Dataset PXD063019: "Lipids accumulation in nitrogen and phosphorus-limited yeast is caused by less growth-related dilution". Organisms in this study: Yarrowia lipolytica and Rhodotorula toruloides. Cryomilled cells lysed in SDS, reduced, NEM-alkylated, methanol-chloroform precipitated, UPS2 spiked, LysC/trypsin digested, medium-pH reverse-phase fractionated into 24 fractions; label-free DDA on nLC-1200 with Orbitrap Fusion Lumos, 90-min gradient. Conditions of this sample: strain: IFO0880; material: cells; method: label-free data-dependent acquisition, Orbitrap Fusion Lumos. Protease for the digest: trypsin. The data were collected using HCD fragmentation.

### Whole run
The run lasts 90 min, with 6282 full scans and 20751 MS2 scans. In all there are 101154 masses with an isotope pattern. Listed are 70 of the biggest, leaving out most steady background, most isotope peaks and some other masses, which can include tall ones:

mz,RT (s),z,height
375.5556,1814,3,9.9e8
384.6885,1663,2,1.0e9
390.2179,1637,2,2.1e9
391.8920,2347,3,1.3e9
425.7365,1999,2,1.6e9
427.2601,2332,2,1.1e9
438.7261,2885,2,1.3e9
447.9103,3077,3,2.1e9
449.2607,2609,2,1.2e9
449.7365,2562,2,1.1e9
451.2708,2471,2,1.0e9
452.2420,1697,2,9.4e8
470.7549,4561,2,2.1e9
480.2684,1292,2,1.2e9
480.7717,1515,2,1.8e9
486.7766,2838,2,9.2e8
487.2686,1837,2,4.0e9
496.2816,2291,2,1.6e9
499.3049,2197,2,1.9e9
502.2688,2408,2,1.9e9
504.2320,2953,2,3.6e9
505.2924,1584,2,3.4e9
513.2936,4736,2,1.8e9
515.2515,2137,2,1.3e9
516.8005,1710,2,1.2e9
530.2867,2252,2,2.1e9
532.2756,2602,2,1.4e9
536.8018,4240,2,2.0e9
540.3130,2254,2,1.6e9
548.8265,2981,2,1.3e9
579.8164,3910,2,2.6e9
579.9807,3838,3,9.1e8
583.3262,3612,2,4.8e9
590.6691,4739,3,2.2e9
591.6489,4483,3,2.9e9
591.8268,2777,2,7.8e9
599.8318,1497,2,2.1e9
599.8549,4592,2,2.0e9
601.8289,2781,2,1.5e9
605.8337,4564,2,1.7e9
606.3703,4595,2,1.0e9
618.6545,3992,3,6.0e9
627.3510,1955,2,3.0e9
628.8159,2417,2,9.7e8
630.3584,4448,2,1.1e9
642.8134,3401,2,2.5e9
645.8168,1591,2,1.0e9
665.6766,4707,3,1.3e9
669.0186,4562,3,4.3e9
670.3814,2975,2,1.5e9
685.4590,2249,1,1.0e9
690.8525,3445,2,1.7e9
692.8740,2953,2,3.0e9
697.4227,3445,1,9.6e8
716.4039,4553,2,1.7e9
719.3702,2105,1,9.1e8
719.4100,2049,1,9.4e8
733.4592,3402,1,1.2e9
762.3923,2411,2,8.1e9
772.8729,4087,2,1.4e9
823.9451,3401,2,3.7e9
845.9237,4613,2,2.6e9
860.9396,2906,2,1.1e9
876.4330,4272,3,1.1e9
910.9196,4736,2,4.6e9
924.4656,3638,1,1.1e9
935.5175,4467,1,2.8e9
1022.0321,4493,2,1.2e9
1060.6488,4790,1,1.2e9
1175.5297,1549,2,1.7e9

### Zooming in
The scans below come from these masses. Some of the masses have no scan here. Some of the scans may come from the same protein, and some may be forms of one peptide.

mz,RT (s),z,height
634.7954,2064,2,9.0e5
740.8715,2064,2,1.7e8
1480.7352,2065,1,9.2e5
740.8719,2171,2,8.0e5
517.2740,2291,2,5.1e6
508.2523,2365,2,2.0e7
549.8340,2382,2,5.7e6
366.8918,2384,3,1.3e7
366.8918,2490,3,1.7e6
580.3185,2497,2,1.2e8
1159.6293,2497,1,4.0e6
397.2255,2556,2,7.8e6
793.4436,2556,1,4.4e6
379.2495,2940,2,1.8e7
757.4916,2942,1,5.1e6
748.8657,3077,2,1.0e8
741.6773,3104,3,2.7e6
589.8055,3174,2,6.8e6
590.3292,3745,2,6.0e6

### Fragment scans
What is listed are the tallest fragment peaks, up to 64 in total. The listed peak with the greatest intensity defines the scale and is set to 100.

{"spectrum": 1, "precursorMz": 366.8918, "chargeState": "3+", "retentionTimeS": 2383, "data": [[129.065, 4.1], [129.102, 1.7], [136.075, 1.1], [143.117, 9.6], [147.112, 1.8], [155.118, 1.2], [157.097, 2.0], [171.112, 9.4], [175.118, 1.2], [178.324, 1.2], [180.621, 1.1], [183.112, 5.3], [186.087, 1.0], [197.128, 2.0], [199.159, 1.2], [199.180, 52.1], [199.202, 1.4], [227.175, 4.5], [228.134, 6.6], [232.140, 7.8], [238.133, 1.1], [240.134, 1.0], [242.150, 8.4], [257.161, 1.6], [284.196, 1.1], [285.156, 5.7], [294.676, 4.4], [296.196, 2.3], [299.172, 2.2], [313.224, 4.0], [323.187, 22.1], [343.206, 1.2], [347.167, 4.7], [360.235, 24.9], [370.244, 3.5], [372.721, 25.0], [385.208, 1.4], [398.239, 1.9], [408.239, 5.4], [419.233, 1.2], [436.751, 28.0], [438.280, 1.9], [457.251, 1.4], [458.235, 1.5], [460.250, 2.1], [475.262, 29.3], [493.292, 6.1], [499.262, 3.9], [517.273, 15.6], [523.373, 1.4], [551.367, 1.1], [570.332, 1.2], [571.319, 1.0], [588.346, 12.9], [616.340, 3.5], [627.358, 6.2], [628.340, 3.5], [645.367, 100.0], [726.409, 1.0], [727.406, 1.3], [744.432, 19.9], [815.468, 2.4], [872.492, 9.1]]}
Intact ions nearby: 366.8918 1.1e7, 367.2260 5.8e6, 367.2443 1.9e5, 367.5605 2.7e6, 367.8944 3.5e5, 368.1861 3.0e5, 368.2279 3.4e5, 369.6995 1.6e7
Call: LIGAVGLDGRK - 99%
From: Proteophosphoglycan ppg4 (FGENESH: predicted gene_6.415, A0A0K3CGD1)
Labelled peaks:
129.07  internal GA
129.10  y1-H2O
143.12  internal IG-CO
147.11  y1
157.10  internal VG
171.11  internal IG
180.62  y3^2+
199.18  a2
227.18  b2
228.13  internal GAV
238.13  y4^2+
242.15  internal IGA
284.20  b3
285.16  internal GAVG
294.68  y5^2+
323.19  y6^2+
343.21  y3-NH3
360.24  y3
372.72  y7^2+
385.21  internal VGLD
408.24  y8^2+
436.75  y9^2+
457.25  y4-H2O
458.24  y4-NH3
475.26  y4
493.29  y10^2+
570.33  y5-H2O
571.32  y5-NH3
588.35  y5
627.36  y6-H2O
628.34  y6-NH3
645.37  y6
727.41  y7-NH3
744.43  y7
815.47  y8
872.49  y9

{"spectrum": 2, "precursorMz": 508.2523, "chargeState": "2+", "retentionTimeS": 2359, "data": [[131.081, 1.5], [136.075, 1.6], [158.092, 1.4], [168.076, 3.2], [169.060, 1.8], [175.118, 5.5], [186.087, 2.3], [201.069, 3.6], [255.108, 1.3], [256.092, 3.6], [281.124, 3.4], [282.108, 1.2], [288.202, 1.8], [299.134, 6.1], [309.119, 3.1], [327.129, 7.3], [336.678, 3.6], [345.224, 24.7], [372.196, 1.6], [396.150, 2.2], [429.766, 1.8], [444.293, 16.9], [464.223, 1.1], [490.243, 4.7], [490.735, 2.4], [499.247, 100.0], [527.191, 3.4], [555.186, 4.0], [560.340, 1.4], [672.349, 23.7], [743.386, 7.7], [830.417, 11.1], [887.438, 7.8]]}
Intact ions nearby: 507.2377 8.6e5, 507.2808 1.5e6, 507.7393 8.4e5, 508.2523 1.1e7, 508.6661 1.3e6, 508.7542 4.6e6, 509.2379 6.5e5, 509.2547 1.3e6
Call: QGSAC(+125.05)VGLR - 99%
From: BY PROTMAP: gi|472586140|gb|EMS23668.1| 20S proteasome subunit alpha 6 [Rhodosporidium toruloides NP11] gi|647397774|emb|CDR41021.1| RHTO0S05e10924g1_1 [Rhodosporidium toruloides] (FGENESH: predicted gene_12.313, A0A0K3CNP1)
Labelled peaks:
158.09  a2
168.08  b2-H2O
169.06  b2-NH3
175.12  y1
186.09  b2
255.11  b3-H2O
256.09  b3-NH3
288.20  y2
327.13  b4-NH3
336.68  y5^2+
345.22  y3
372.20  y6^2+
444.29  y4
499.25  prec-H2O^2+
555.19  b5-NH3
672.35  y5
743.39  y6
830.42  y7
887.44  y8

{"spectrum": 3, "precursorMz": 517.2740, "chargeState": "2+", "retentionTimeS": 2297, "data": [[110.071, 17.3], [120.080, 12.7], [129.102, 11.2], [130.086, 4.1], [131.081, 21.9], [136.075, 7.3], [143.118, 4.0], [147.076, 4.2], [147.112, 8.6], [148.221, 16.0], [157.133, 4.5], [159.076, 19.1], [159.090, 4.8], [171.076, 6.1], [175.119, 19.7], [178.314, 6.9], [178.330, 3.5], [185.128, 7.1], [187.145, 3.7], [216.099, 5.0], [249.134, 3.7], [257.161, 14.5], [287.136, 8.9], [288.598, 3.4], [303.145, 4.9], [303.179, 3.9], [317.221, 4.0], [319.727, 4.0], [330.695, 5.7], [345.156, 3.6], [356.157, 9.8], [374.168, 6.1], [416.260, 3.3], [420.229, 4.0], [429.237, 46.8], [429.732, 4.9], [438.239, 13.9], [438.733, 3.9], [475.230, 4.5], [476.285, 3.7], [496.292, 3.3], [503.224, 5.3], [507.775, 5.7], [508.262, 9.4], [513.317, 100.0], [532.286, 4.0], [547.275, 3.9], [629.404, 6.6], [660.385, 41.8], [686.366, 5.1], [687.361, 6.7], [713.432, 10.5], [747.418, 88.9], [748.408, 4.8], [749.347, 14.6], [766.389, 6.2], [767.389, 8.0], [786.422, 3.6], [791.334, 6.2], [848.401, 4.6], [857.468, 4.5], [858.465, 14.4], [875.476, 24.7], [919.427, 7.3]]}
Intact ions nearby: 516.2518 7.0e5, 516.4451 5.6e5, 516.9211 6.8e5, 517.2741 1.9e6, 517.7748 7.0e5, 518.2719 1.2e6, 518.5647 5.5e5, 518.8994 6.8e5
Call: SAQSFPLQR - 99%
From: BY PROTMAP: gi|472588511|gb|EMS25983.1| ERCC4 domain containing protein [Rhodosporidium toruloides NP11] gi|647396303|emb|CDR38351.1| RHTO0S03e08548g1_1 [Rhodosporidium toruloides] (FGENESH: predicted gene_1.515, A0A0K3C4S7)
Labelled peaks:
120.08  imm(F)
131.08  a2
159.08  b2
175.12  y1
216.10  internal QS
257.16  y4^2+
287.14  b3
303.18  y2
330.70  y5^2+
356.16  b4-H2O
374.17  b4
416.26  y3
429.24  y7-H2O^2+
429.73  y7-NH3^2+
438.24  y7^2+
496.29  y4-NH3
503.22  b5-H2O
513.32  y4
660.39  y5
747.42  y6
857.47  y7-H2O
875.48  y7

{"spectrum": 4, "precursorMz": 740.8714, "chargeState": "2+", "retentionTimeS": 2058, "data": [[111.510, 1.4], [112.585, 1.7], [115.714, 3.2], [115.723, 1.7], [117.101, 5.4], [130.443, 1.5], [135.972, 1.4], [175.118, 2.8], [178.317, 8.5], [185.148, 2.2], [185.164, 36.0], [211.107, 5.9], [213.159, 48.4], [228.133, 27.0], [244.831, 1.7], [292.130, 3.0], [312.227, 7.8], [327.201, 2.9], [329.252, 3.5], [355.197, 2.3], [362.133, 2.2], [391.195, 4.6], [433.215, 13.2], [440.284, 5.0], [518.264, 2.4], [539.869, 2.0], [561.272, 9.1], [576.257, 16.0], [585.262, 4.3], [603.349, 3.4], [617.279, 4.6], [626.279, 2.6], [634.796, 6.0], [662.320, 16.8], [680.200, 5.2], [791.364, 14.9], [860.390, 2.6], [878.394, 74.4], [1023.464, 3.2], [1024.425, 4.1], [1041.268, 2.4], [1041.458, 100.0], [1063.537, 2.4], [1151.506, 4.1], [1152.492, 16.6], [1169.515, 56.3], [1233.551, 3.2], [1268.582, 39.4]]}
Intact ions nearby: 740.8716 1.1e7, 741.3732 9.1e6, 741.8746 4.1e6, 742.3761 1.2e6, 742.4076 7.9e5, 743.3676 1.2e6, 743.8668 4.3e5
Call: LVVQYSETQGSNR - 99%
From: Large ribosomal subunit protein mL43 (FGENESH: predicted gene_17.149, A0A0K3CSD2)
Labelled peaks:
175.12  y1
185.16  a2
213.16  b2
228.13  internal VQ
292.13  internal QY
312.23  b3
327.20  internal VVQ
391.20  internal VQY
433.22  y4
440.28  b4
561.27  y5
576.26  y10-H2O^2+
585.26  y10^2+
603.35  b5
626.28  y11-NH3^2+
634.80  y11^2+
662.32  y6
791.36  y7
860.39  y8-H2O
878.39  y8
1024.43  y9-NH3
1041.46  y9
1151.51  y10-H2O
1152.49  y10-NH3
1169.52  y10
1268.58  y11

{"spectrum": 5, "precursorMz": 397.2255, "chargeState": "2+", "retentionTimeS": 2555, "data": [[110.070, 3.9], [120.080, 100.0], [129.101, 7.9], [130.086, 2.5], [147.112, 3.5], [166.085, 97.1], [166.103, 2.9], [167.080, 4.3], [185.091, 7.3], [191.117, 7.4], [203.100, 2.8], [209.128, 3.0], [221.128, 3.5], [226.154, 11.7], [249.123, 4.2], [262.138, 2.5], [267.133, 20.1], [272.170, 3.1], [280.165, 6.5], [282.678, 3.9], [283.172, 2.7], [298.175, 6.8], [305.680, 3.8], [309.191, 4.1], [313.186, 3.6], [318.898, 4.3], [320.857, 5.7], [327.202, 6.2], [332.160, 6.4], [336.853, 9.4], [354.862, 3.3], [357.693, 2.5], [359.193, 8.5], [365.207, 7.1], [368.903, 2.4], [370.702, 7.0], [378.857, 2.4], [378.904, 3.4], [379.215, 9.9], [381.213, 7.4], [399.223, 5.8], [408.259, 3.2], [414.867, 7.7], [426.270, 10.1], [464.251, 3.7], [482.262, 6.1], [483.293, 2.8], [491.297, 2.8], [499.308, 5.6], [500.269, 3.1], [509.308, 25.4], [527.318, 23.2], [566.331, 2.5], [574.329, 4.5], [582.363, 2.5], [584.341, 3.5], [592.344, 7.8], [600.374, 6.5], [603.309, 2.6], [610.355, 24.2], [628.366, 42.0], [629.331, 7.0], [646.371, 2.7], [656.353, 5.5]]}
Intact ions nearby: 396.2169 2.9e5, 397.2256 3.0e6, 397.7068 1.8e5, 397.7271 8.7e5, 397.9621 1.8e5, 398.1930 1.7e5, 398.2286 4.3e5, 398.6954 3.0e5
Call: KPSLTTF - 95%
From: BY PROTMAP: gi|472586140|gb|EMS23668.1| 20S proteasome subunit alpha 6 [Rhodosporidium toruloides NP11] gi|647397774|emb|CDR41021.1| RHTO0S05e10924g1_1 [Rhodosporidium toruloides] (FGENESH: predicted gene_12.313, A0A0K3CNP1)
Labelled peaks:
120.08  imm(F)
166.09  y1
167.08  internal PS-H2O
185.09  internal PS
203.10  internal TT
209.13  b2-NH3
226.15  b2
249.12  y2-H2O
267.13  y2
280.17  internal PSL-H2O
298.18  internal PSL
305.68  b6-H2O^2+
313.19  b3
399.22  internal PSLT
408.26  b4-H2O
426.27  b4
500.27  internal PSLTT
509.31  b5-H2O
527.32  b5
600.37  a6
610.36  b6-H2O
628.37  b6

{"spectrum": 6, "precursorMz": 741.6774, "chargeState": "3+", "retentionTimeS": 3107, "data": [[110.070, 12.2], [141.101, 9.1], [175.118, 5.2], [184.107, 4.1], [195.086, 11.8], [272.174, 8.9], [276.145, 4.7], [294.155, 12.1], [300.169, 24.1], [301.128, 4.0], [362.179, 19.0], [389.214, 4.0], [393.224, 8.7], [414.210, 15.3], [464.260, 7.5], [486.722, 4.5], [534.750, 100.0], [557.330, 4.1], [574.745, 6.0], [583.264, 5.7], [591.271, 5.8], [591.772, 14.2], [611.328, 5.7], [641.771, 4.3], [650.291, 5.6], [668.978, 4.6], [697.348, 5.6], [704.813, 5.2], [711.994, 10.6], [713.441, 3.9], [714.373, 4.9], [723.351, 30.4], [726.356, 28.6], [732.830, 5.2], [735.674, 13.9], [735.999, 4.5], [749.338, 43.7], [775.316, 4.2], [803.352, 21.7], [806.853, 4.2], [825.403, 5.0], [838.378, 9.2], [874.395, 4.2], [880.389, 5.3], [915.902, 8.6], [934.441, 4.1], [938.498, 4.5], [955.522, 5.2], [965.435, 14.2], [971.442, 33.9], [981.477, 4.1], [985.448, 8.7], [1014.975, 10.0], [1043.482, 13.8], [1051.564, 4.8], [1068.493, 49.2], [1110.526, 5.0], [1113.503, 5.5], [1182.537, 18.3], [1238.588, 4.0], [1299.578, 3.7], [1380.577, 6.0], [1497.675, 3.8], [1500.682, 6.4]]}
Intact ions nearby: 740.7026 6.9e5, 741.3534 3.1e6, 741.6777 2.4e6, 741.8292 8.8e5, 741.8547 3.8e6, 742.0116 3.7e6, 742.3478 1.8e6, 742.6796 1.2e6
Call: HGVVAFDPTGEQFDPNRHEA - 99%
From: GrpE protein homolog (FGENESH: predicted gene_6.96, A0A0K3CEG9)
Labelled peaks:
110.07  imm(H)
195.09  b2
276.15  b3-H2O
294.16  b3
362.18  y6^2+
393.22  b4
464.26  b5
611.33  b6
641.77  y11-NH3^2+
650.29  y11^2+
723.35  y6
726.36  b7
735.67  prec-H2O^3+
736.00  prec-NH3^3+
749.34  y13^2+
806.85  y14^2+
838.38  y7
880.39  y15^2+
915.90  y16^2+
934.44  b17^2+
965.44  y17^2+
981.48  b10
985.45  y8
1014.98  y18^2+
1043.48  y19^2+
1110.53  b11
1113.50  y9
1238.59  b12
1299.58  y11
1497.68  y13
1500.68  b14

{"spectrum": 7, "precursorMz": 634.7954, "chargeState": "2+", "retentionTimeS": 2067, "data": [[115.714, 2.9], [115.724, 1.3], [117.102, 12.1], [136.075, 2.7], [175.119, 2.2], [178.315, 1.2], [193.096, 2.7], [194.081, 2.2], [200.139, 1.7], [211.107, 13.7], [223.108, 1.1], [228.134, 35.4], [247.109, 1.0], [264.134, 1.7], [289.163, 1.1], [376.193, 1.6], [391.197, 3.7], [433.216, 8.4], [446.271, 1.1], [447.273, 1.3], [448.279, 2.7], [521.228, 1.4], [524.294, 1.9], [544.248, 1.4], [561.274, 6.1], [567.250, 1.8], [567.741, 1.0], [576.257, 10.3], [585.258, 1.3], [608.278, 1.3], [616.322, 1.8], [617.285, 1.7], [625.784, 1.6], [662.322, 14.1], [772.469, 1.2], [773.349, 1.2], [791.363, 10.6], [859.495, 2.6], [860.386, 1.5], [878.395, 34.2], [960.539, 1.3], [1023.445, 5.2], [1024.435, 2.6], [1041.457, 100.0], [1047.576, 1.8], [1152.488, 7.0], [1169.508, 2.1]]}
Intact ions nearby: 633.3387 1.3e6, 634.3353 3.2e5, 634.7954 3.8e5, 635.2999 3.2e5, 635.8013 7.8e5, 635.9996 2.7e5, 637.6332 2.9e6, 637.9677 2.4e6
Against scan 4, this peptide measures about 212.15 Da lighter. The two peak together, so the shorter may have broken off the longer in the ion source. The peaks in common include that scan's y4, y5, y6, y7, y8, y9, y10 and y10^2+. Moved by the same mass: that scan's b4 to 228.13 (b2 here), b5 to 391.20 (b3 here).
Call: VQYSETQGSNR - 99%
From: Large ribosomal subunit protein mL43 (FGENESH: predicted gene_17.149, A0A0K3CSD2)
Labelled peaks:
136.08  imm(Y)
175.12  y1
200.14  a2
211.11  b2-NH3
228.13  b2
289.16  y2
376.19  y3
391.20  b3
433.22  y4
521.23  y9^2+
544.25  y5-NH3
561.27  y5
576.26  y10-H2O^2+
585.26  y10^2+
662.32  y6
773.35  y7-H2O
791.36  y7
860.39  y8-H2O
878.40  y8
1023.45  y9-H2O
1024.44  y9-NH3
1041.46  y9
1152.49  y10-NH3
1169.51  y10

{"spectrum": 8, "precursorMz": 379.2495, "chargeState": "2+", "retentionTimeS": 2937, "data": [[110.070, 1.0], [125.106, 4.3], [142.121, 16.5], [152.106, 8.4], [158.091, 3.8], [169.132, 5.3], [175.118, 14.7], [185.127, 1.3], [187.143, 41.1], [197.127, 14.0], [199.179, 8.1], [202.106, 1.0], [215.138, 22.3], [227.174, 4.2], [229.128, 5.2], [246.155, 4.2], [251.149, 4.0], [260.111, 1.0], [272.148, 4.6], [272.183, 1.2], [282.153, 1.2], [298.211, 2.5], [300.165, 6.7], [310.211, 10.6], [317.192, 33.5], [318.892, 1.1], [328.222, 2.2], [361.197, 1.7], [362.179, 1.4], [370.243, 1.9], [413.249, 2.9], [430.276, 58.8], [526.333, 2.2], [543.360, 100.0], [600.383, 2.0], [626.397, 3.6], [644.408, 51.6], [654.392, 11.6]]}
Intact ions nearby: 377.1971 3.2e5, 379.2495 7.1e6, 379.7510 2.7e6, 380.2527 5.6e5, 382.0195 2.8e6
Call: LTLLAAR - 99%
From: tRNA (guanine(37)-N1)-methyltransferase (FGENESH: predicted gene_9.475, A0A0K3CK22)
Labelled peaks:
158.09  y1-NH3
175.12  y1
185.13  internal LA
187.14  a2
197.13  b2-H2O
199.18  internal LL-CO
215.14  b2
227.17  internal LL
229.13  y2-NH3
246.16  y2
272.18  y5^2+
298.21  internal LLA
300.17  y3-NH3
310.21  b3-H2O
317.19  y3
328.22  b3
370.24  prec-H2O^2+
413.25  y4-NH3
430.28  y4
526.33  y5-NH3
543.36  y5
626.40  y6-H2O
644.41  y6

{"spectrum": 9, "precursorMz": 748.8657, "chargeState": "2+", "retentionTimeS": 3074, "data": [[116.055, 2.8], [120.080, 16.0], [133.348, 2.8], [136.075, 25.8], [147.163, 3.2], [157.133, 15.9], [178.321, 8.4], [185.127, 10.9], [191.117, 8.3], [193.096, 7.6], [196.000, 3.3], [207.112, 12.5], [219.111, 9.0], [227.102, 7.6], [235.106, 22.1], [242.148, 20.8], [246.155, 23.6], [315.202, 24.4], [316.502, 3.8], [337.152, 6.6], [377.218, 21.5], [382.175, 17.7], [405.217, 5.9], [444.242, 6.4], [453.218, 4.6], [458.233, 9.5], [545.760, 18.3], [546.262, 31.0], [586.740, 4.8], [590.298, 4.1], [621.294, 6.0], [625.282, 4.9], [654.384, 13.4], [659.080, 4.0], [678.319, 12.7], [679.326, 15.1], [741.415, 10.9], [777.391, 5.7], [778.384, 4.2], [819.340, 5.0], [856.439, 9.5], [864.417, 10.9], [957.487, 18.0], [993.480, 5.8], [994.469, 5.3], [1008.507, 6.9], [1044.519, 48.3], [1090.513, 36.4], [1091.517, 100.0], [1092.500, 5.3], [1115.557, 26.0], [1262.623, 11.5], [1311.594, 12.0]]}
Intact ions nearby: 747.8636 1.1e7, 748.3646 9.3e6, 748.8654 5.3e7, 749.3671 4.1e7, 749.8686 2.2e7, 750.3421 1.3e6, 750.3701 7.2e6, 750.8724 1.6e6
Call: YAFASTDSPIEPAK - 99%
From: Proteophosphoglycan ppg4 (FGENESH: predicted gene_6.415, A0A0K3CGD1)
Labelled peaks:
120.08  imm(F)
136.08  imm(Y)
207.11  a2
235.11  b2
315.20  y3
382.18  b3
444.24  y4
654.38  y6
741.42  y7
856.44  y8
957.49  y9
1044.52  y10
1115.56  y11
1262.62  y12
Probably mixed in: ALGYPESVGYPDAR, charge 2, m/z 747.86; its peaks: b2 185.13, b3 242.15, y2 246.16, y4 458.23, y5 621.29, y6 678.32, y7 777.39, y8 864.42, y10 1090.51

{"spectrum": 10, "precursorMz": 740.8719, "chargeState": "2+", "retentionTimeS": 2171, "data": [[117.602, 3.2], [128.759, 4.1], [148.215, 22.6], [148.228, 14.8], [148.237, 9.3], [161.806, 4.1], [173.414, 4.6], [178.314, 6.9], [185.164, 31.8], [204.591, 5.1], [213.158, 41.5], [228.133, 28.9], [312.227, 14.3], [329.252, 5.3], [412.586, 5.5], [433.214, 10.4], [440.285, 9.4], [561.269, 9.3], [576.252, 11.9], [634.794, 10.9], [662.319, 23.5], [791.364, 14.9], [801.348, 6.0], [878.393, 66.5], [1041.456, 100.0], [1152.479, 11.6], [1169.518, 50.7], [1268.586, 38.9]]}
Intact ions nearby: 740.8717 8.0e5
The same precursor as scan 4, but 2 min later. Shared peaks include scan 4's y5, y6, y7, y8, y9, y10, y11 and y11^2+.
Call: LVVQYSETQGSNR - 99%
From: Large ribosomal subunit protein mL43 (FGENESH: predicted gene_17.149, A0A0K3CSD2)
Labelled peaks:
185.16  a2
213.16  b2
228.13  internal VQ
312.23  b3
433.21  y4
440.29  b4
561.27  y5
576.25  y10-H2O^2+
634.79  y11^2+
662.32  y6
791.36  y7
878.39  y8
1041.46  y9
1152.48  y10-NH3
1169.52  y10
1268.59  y11

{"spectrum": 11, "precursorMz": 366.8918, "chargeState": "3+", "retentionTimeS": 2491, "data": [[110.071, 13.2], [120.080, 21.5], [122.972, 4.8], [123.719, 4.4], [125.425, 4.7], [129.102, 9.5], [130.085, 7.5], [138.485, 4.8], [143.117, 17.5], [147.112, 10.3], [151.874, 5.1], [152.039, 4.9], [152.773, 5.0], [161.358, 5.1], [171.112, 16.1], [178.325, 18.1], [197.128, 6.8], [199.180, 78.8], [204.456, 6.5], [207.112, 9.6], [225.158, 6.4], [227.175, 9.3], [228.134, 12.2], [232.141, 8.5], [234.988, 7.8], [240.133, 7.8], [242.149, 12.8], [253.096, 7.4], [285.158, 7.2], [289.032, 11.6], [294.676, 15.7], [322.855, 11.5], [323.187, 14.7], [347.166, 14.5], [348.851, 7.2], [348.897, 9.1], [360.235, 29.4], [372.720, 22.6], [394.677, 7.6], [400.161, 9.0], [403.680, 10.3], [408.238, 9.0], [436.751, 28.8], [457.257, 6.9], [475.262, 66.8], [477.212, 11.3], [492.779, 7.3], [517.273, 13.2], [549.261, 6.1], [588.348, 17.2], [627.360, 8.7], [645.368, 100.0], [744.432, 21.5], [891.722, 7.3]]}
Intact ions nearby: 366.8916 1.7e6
The same precursor as scan 1, but 2 min later. Shared peaks include that scan's y5, y5^2+, y6, y6^2+, y7, y7^2+, y8^2+ and y9^2+.
Call: LIGAVGLDGRK - 99%
From: Proteophosphoglycan ppg4 (FGENESH: predicted gene_6.415, A0A0K3CGD1)
Labelled peaks:
129.10  y1-H2O
130.09  y1-NH3
143.12  internal IG-CO
147.11  y1
171.11  internal IG
199.18  a2
227.18  b2
228.13  internal GAV
242.15  internal IGA
285.16  internal GAVG
294.68  y5^2+
323.19  y6^2+
360.24  y3
372.72  y7^2+
408.24  y8^2+
436.75  y9^2+
457.26  y4-H2O
475.26  y4
588.35  y5
627.36  y6-H2O
645.37  y6
744.43  y7

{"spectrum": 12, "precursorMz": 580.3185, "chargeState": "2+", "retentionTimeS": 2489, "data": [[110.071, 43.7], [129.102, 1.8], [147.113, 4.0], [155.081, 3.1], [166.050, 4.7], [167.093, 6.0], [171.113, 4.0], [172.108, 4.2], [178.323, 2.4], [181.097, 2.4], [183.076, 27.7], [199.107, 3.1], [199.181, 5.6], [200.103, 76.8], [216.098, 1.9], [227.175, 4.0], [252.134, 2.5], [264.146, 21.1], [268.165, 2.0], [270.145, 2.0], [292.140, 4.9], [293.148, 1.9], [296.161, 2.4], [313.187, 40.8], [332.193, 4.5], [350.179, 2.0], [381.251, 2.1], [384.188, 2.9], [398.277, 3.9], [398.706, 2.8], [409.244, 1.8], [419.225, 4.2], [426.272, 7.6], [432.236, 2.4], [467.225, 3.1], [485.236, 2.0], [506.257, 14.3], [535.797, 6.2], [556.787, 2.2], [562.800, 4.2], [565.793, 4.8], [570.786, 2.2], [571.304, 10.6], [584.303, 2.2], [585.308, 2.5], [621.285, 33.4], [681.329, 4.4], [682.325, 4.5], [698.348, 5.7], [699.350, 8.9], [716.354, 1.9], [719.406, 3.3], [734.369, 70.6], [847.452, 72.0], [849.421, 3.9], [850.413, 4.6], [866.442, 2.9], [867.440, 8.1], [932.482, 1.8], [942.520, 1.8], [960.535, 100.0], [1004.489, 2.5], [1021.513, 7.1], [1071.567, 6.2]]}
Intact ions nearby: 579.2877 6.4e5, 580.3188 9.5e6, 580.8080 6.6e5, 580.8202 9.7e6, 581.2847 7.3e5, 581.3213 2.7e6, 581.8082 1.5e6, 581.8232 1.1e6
Call: AQLLLDSSGQK - 99%
From: Large ribosomal subunit protein mL43 (FGENESH: predicted gene_17.149, A0A0K3CSD2)
Labelled peaks:
129.10  y1-H2O
147.11  y1
172.11  a2
183.08  b2-NH3
199.18  internal LL-CO
200.10  b2
227.18  internal LL
296.16  b3-NH3
313.19  b3
332.19  y3
398.28  a4
409.24  b4-NH3
419.23  y4
426.27  b4
506.26  y5
535.80  y10-H2O^2+
621.29  y6
716.35  y7-H2O
734.37  y7
847.45  y8
942.52  y9-H2O
960.54  y9
1071.57  y10-NH3

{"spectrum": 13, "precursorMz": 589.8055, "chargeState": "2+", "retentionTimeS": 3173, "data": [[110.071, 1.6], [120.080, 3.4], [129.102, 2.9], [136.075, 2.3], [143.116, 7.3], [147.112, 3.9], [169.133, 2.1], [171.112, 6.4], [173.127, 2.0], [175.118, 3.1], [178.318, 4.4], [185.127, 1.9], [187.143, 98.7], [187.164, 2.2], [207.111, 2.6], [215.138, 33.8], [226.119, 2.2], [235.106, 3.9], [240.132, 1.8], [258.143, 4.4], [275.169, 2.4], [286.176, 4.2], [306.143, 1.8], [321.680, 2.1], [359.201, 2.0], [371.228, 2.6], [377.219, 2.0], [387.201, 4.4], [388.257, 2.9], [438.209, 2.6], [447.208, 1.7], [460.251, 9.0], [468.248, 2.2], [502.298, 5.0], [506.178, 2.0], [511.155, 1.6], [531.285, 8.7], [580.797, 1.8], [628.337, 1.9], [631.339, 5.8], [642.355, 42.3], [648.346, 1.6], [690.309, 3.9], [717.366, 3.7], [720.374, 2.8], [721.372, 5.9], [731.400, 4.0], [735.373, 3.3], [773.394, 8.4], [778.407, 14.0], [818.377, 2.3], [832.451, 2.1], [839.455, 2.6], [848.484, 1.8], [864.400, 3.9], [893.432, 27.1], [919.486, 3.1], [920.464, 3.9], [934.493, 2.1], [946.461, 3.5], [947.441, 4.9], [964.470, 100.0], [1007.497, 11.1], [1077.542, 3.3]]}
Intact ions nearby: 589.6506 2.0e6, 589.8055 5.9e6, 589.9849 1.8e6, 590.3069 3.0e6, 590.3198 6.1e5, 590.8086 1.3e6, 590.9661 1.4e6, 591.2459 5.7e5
Call: TLADFENLQK - 99%
From: GrpE protein homolog (FGENESH: predicted gene_6.96, A0A0K3CEG9)
Labelled peaks:
120.08  imm(F)
129.10  y1-H2O
147.11  y1
185.13  internal LA
187.14  a2
215.14  b2
258.14  y2-NH3
275.17  y2
286.18  b3
371.23  y3-NH3
388.26  y3
438.21  y7-H2O^2+
502.30  y4
580.80  prec-H2O^2+
631.34  y5
778.41  y6
893.43  y7
946.46  y8-H2O
947.44  y8-NH3
964.47  y8
1077.54  y9

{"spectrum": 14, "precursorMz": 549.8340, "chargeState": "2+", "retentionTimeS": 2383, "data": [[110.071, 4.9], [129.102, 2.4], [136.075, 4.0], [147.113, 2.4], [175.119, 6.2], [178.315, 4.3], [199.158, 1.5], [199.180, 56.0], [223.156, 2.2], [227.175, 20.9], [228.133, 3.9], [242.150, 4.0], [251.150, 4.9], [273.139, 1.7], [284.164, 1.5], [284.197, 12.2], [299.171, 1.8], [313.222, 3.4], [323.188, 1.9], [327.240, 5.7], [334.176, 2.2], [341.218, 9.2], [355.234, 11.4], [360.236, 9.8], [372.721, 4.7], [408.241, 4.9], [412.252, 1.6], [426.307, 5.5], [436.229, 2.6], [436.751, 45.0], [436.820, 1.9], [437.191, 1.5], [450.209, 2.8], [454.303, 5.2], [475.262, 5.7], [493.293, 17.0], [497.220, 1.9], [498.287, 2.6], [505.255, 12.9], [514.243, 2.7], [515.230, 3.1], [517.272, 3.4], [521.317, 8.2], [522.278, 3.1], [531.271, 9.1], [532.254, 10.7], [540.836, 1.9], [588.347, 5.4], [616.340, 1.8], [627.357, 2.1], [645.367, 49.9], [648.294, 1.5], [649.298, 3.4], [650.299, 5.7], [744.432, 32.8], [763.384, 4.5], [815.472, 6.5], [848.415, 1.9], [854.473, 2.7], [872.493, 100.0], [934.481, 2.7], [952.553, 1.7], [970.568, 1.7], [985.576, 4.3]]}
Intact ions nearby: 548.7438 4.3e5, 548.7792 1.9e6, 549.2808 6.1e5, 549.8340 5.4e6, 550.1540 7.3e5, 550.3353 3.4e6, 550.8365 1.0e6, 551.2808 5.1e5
The same neutral mass as scan 1, at another charge and at about the same time. Recurring here: scan 1's y6^2+, y7, y7^2+, y8, y8^2+, y9, y9^2+ and y10^2+.
Call: LIGAVGLDGRK - 99%
From: Proteophosphoglycan ppg4 (FGENESH: predicted gene_6.415, A0A0K3CGD1)
Labelled peaks:
129.10  y1-H2O
147.11  y1
199.18  a2
227.18  b2
228.13  internal GAV
242.15  internal IGA
284.20  b3
323.19  y6^2+
327.24  a4
341.22  internal IGAV
355.23  b4
360.24  y3
372.72  y7^2+
408.24  y8^2+
426.31  a5
436.75  y9^2+
454.30  b5
475.26  y4
493.29  y10^2+
540.84  prec-H2O^2+
588.35  y5
627.36  y6-H2O
645.37  y6
744.43  y7
815.47  y8
872.49  y9
952.55  b10
985.58  y10

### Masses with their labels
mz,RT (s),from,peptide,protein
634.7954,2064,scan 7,VQYSETQGSNR,Large ribosomal subunit protein mL43 (A0A0K3CSD2)
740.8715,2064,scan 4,LVVQYSETQGSNR,Large ribosomal subunit protein mL43 (A0A0K3CSD2)
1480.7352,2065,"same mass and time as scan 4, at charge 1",LVVQYSETQGSNR,Large ribosomal subunit protein mL43 (A0A0K3CSD2)
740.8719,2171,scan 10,LVVQYSETQGSNR,Large ribosomal subunit protein mL43 (A0A0K3CSD2)
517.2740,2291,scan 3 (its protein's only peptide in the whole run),SAQSFPLQR,BY PROTMAP: gi|472588511|gb|EMS25983.1| ERCC4 domain containing protein [Rhodosporidium toruloides NP11] gi|647396303|emb|CDR38351.1| RHTO0S03e08548g1_1 [Rhodosporidium toruloides] (A0A0K3C4S7) (rests on one peptide)
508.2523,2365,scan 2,QGSAC(+125.05)VGLR,BY PROTMAP: gi|472586140|gb|EMS23668.1| 20S proteasome subunit alpha 6 [Rhodosporidium toruloides NP11] gi|647397774|emb|CDR41021.1| RHTO0S05e10924g1_1 [Rhodosporidium toruloides] (A0A0K3CNP1)
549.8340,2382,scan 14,LIGAVGLDGRK,Proteophosphoglycan ppg4 (A0A0K3CGD1)
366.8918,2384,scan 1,LIGAVGLDGRK,Proteophosphoglycan ppg4 (A0A0K3CGD1)
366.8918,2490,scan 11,LIGAVGLDGRK,Proteophosphoglycan ppg4 (A0A0K3CGD1)
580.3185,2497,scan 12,AQLLLDSSGQK,Large ribosomal subunit protein mL43 (A0A0K3CSD2)
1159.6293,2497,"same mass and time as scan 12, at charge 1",AQLLLDSSGQK,Large ribosomal subunit protein mL43 (A0A0K3CSD2)
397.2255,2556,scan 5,KPSLTTF,BY PROTMAP: gi|472586140|gb|EMS23668.1| 20S proteasome subunit alpha 6 [Rhodosporidium toruloides NP11] gi|647397774|emb|CDR41021.1| RHTO0S05e10924g1_1 [Rhodosporidium toruloides] (A0A0K3CNP1)
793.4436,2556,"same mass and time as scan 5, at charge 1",KPSLTTF,BY PROTMAP: gi|472586140|gb|EMS23668.1| 20S proteasome subunit alpha 6 [Rhodosporidium toruloides NP11] gi|647397774|emb|CDR41021.1| RHTO0S05e10924g1_1 [Rhodosporidium toruloides] (A0A0K3CNP1)
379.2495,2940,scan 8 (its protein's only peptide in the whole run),LTLLAAR,tRNA (guanine(37)-N1)-methyltransferase (A0A0K3CK22) (rests on one peptide)
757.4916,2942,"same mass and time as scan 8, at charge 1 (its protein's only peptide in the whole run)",LTLLAAR,tRNA (guanine(37)-N1)-methyltransferase (A0A0K3CK22) (rests on one peptide)
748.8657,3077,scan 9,YAFASTDSPIEPAK,Proteophosphoglycan ppg4 (A0A0K3CGD1)
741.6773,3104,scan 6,HGVVAFDPTGEQFDPNRHEA,GrpE protein homolog (A0A0K3CEG9)
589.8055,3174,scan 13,TLADFENLQK,GrpE protein homolog (A0A0K3CEG9)
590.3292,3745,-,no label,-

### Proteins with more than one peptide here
- Scans 1, 9, 11 and 14: 2 peptides of Proteophosphoglycan ppg4 (FGENESH: predicted gene_6.415, A0A0K3CGD1). These scans cover residues 192-202 and 320-333 of its 411 residues.
- Scans 2 and 5: 2 peptides of BY PROTMAP: gi|472586140|gb|EMS23668.1| 20S proteasome subunit alpha 6 [Rhodosporidium toruloides NP11] gi|647397774|emb|CDR41021.1| RHTO0S05e10924g1_1 [Rhodosporidium toruloides] (FGENESH: predicted gene_12.313, A0A0K3CNP1). These scans cover residues 31-39 and 256-262 of its 312 residues.
- Scans 4, 7, 10 and 12: 3 peptides of Large ribosomal subunit protein mL43 (FGENESH: predicted gene_17.149, A0A0K3CSD2). These scans cover residues 32-44 and 105-115 of its 146 residues.
- Scans 6 and 13: 2 peptides of GrpE protein homolog (FGENESH: predicted gene_6.96, A0A0K3CEG9). These scans cover residues 104-113 and 186-205 of its 246 residues.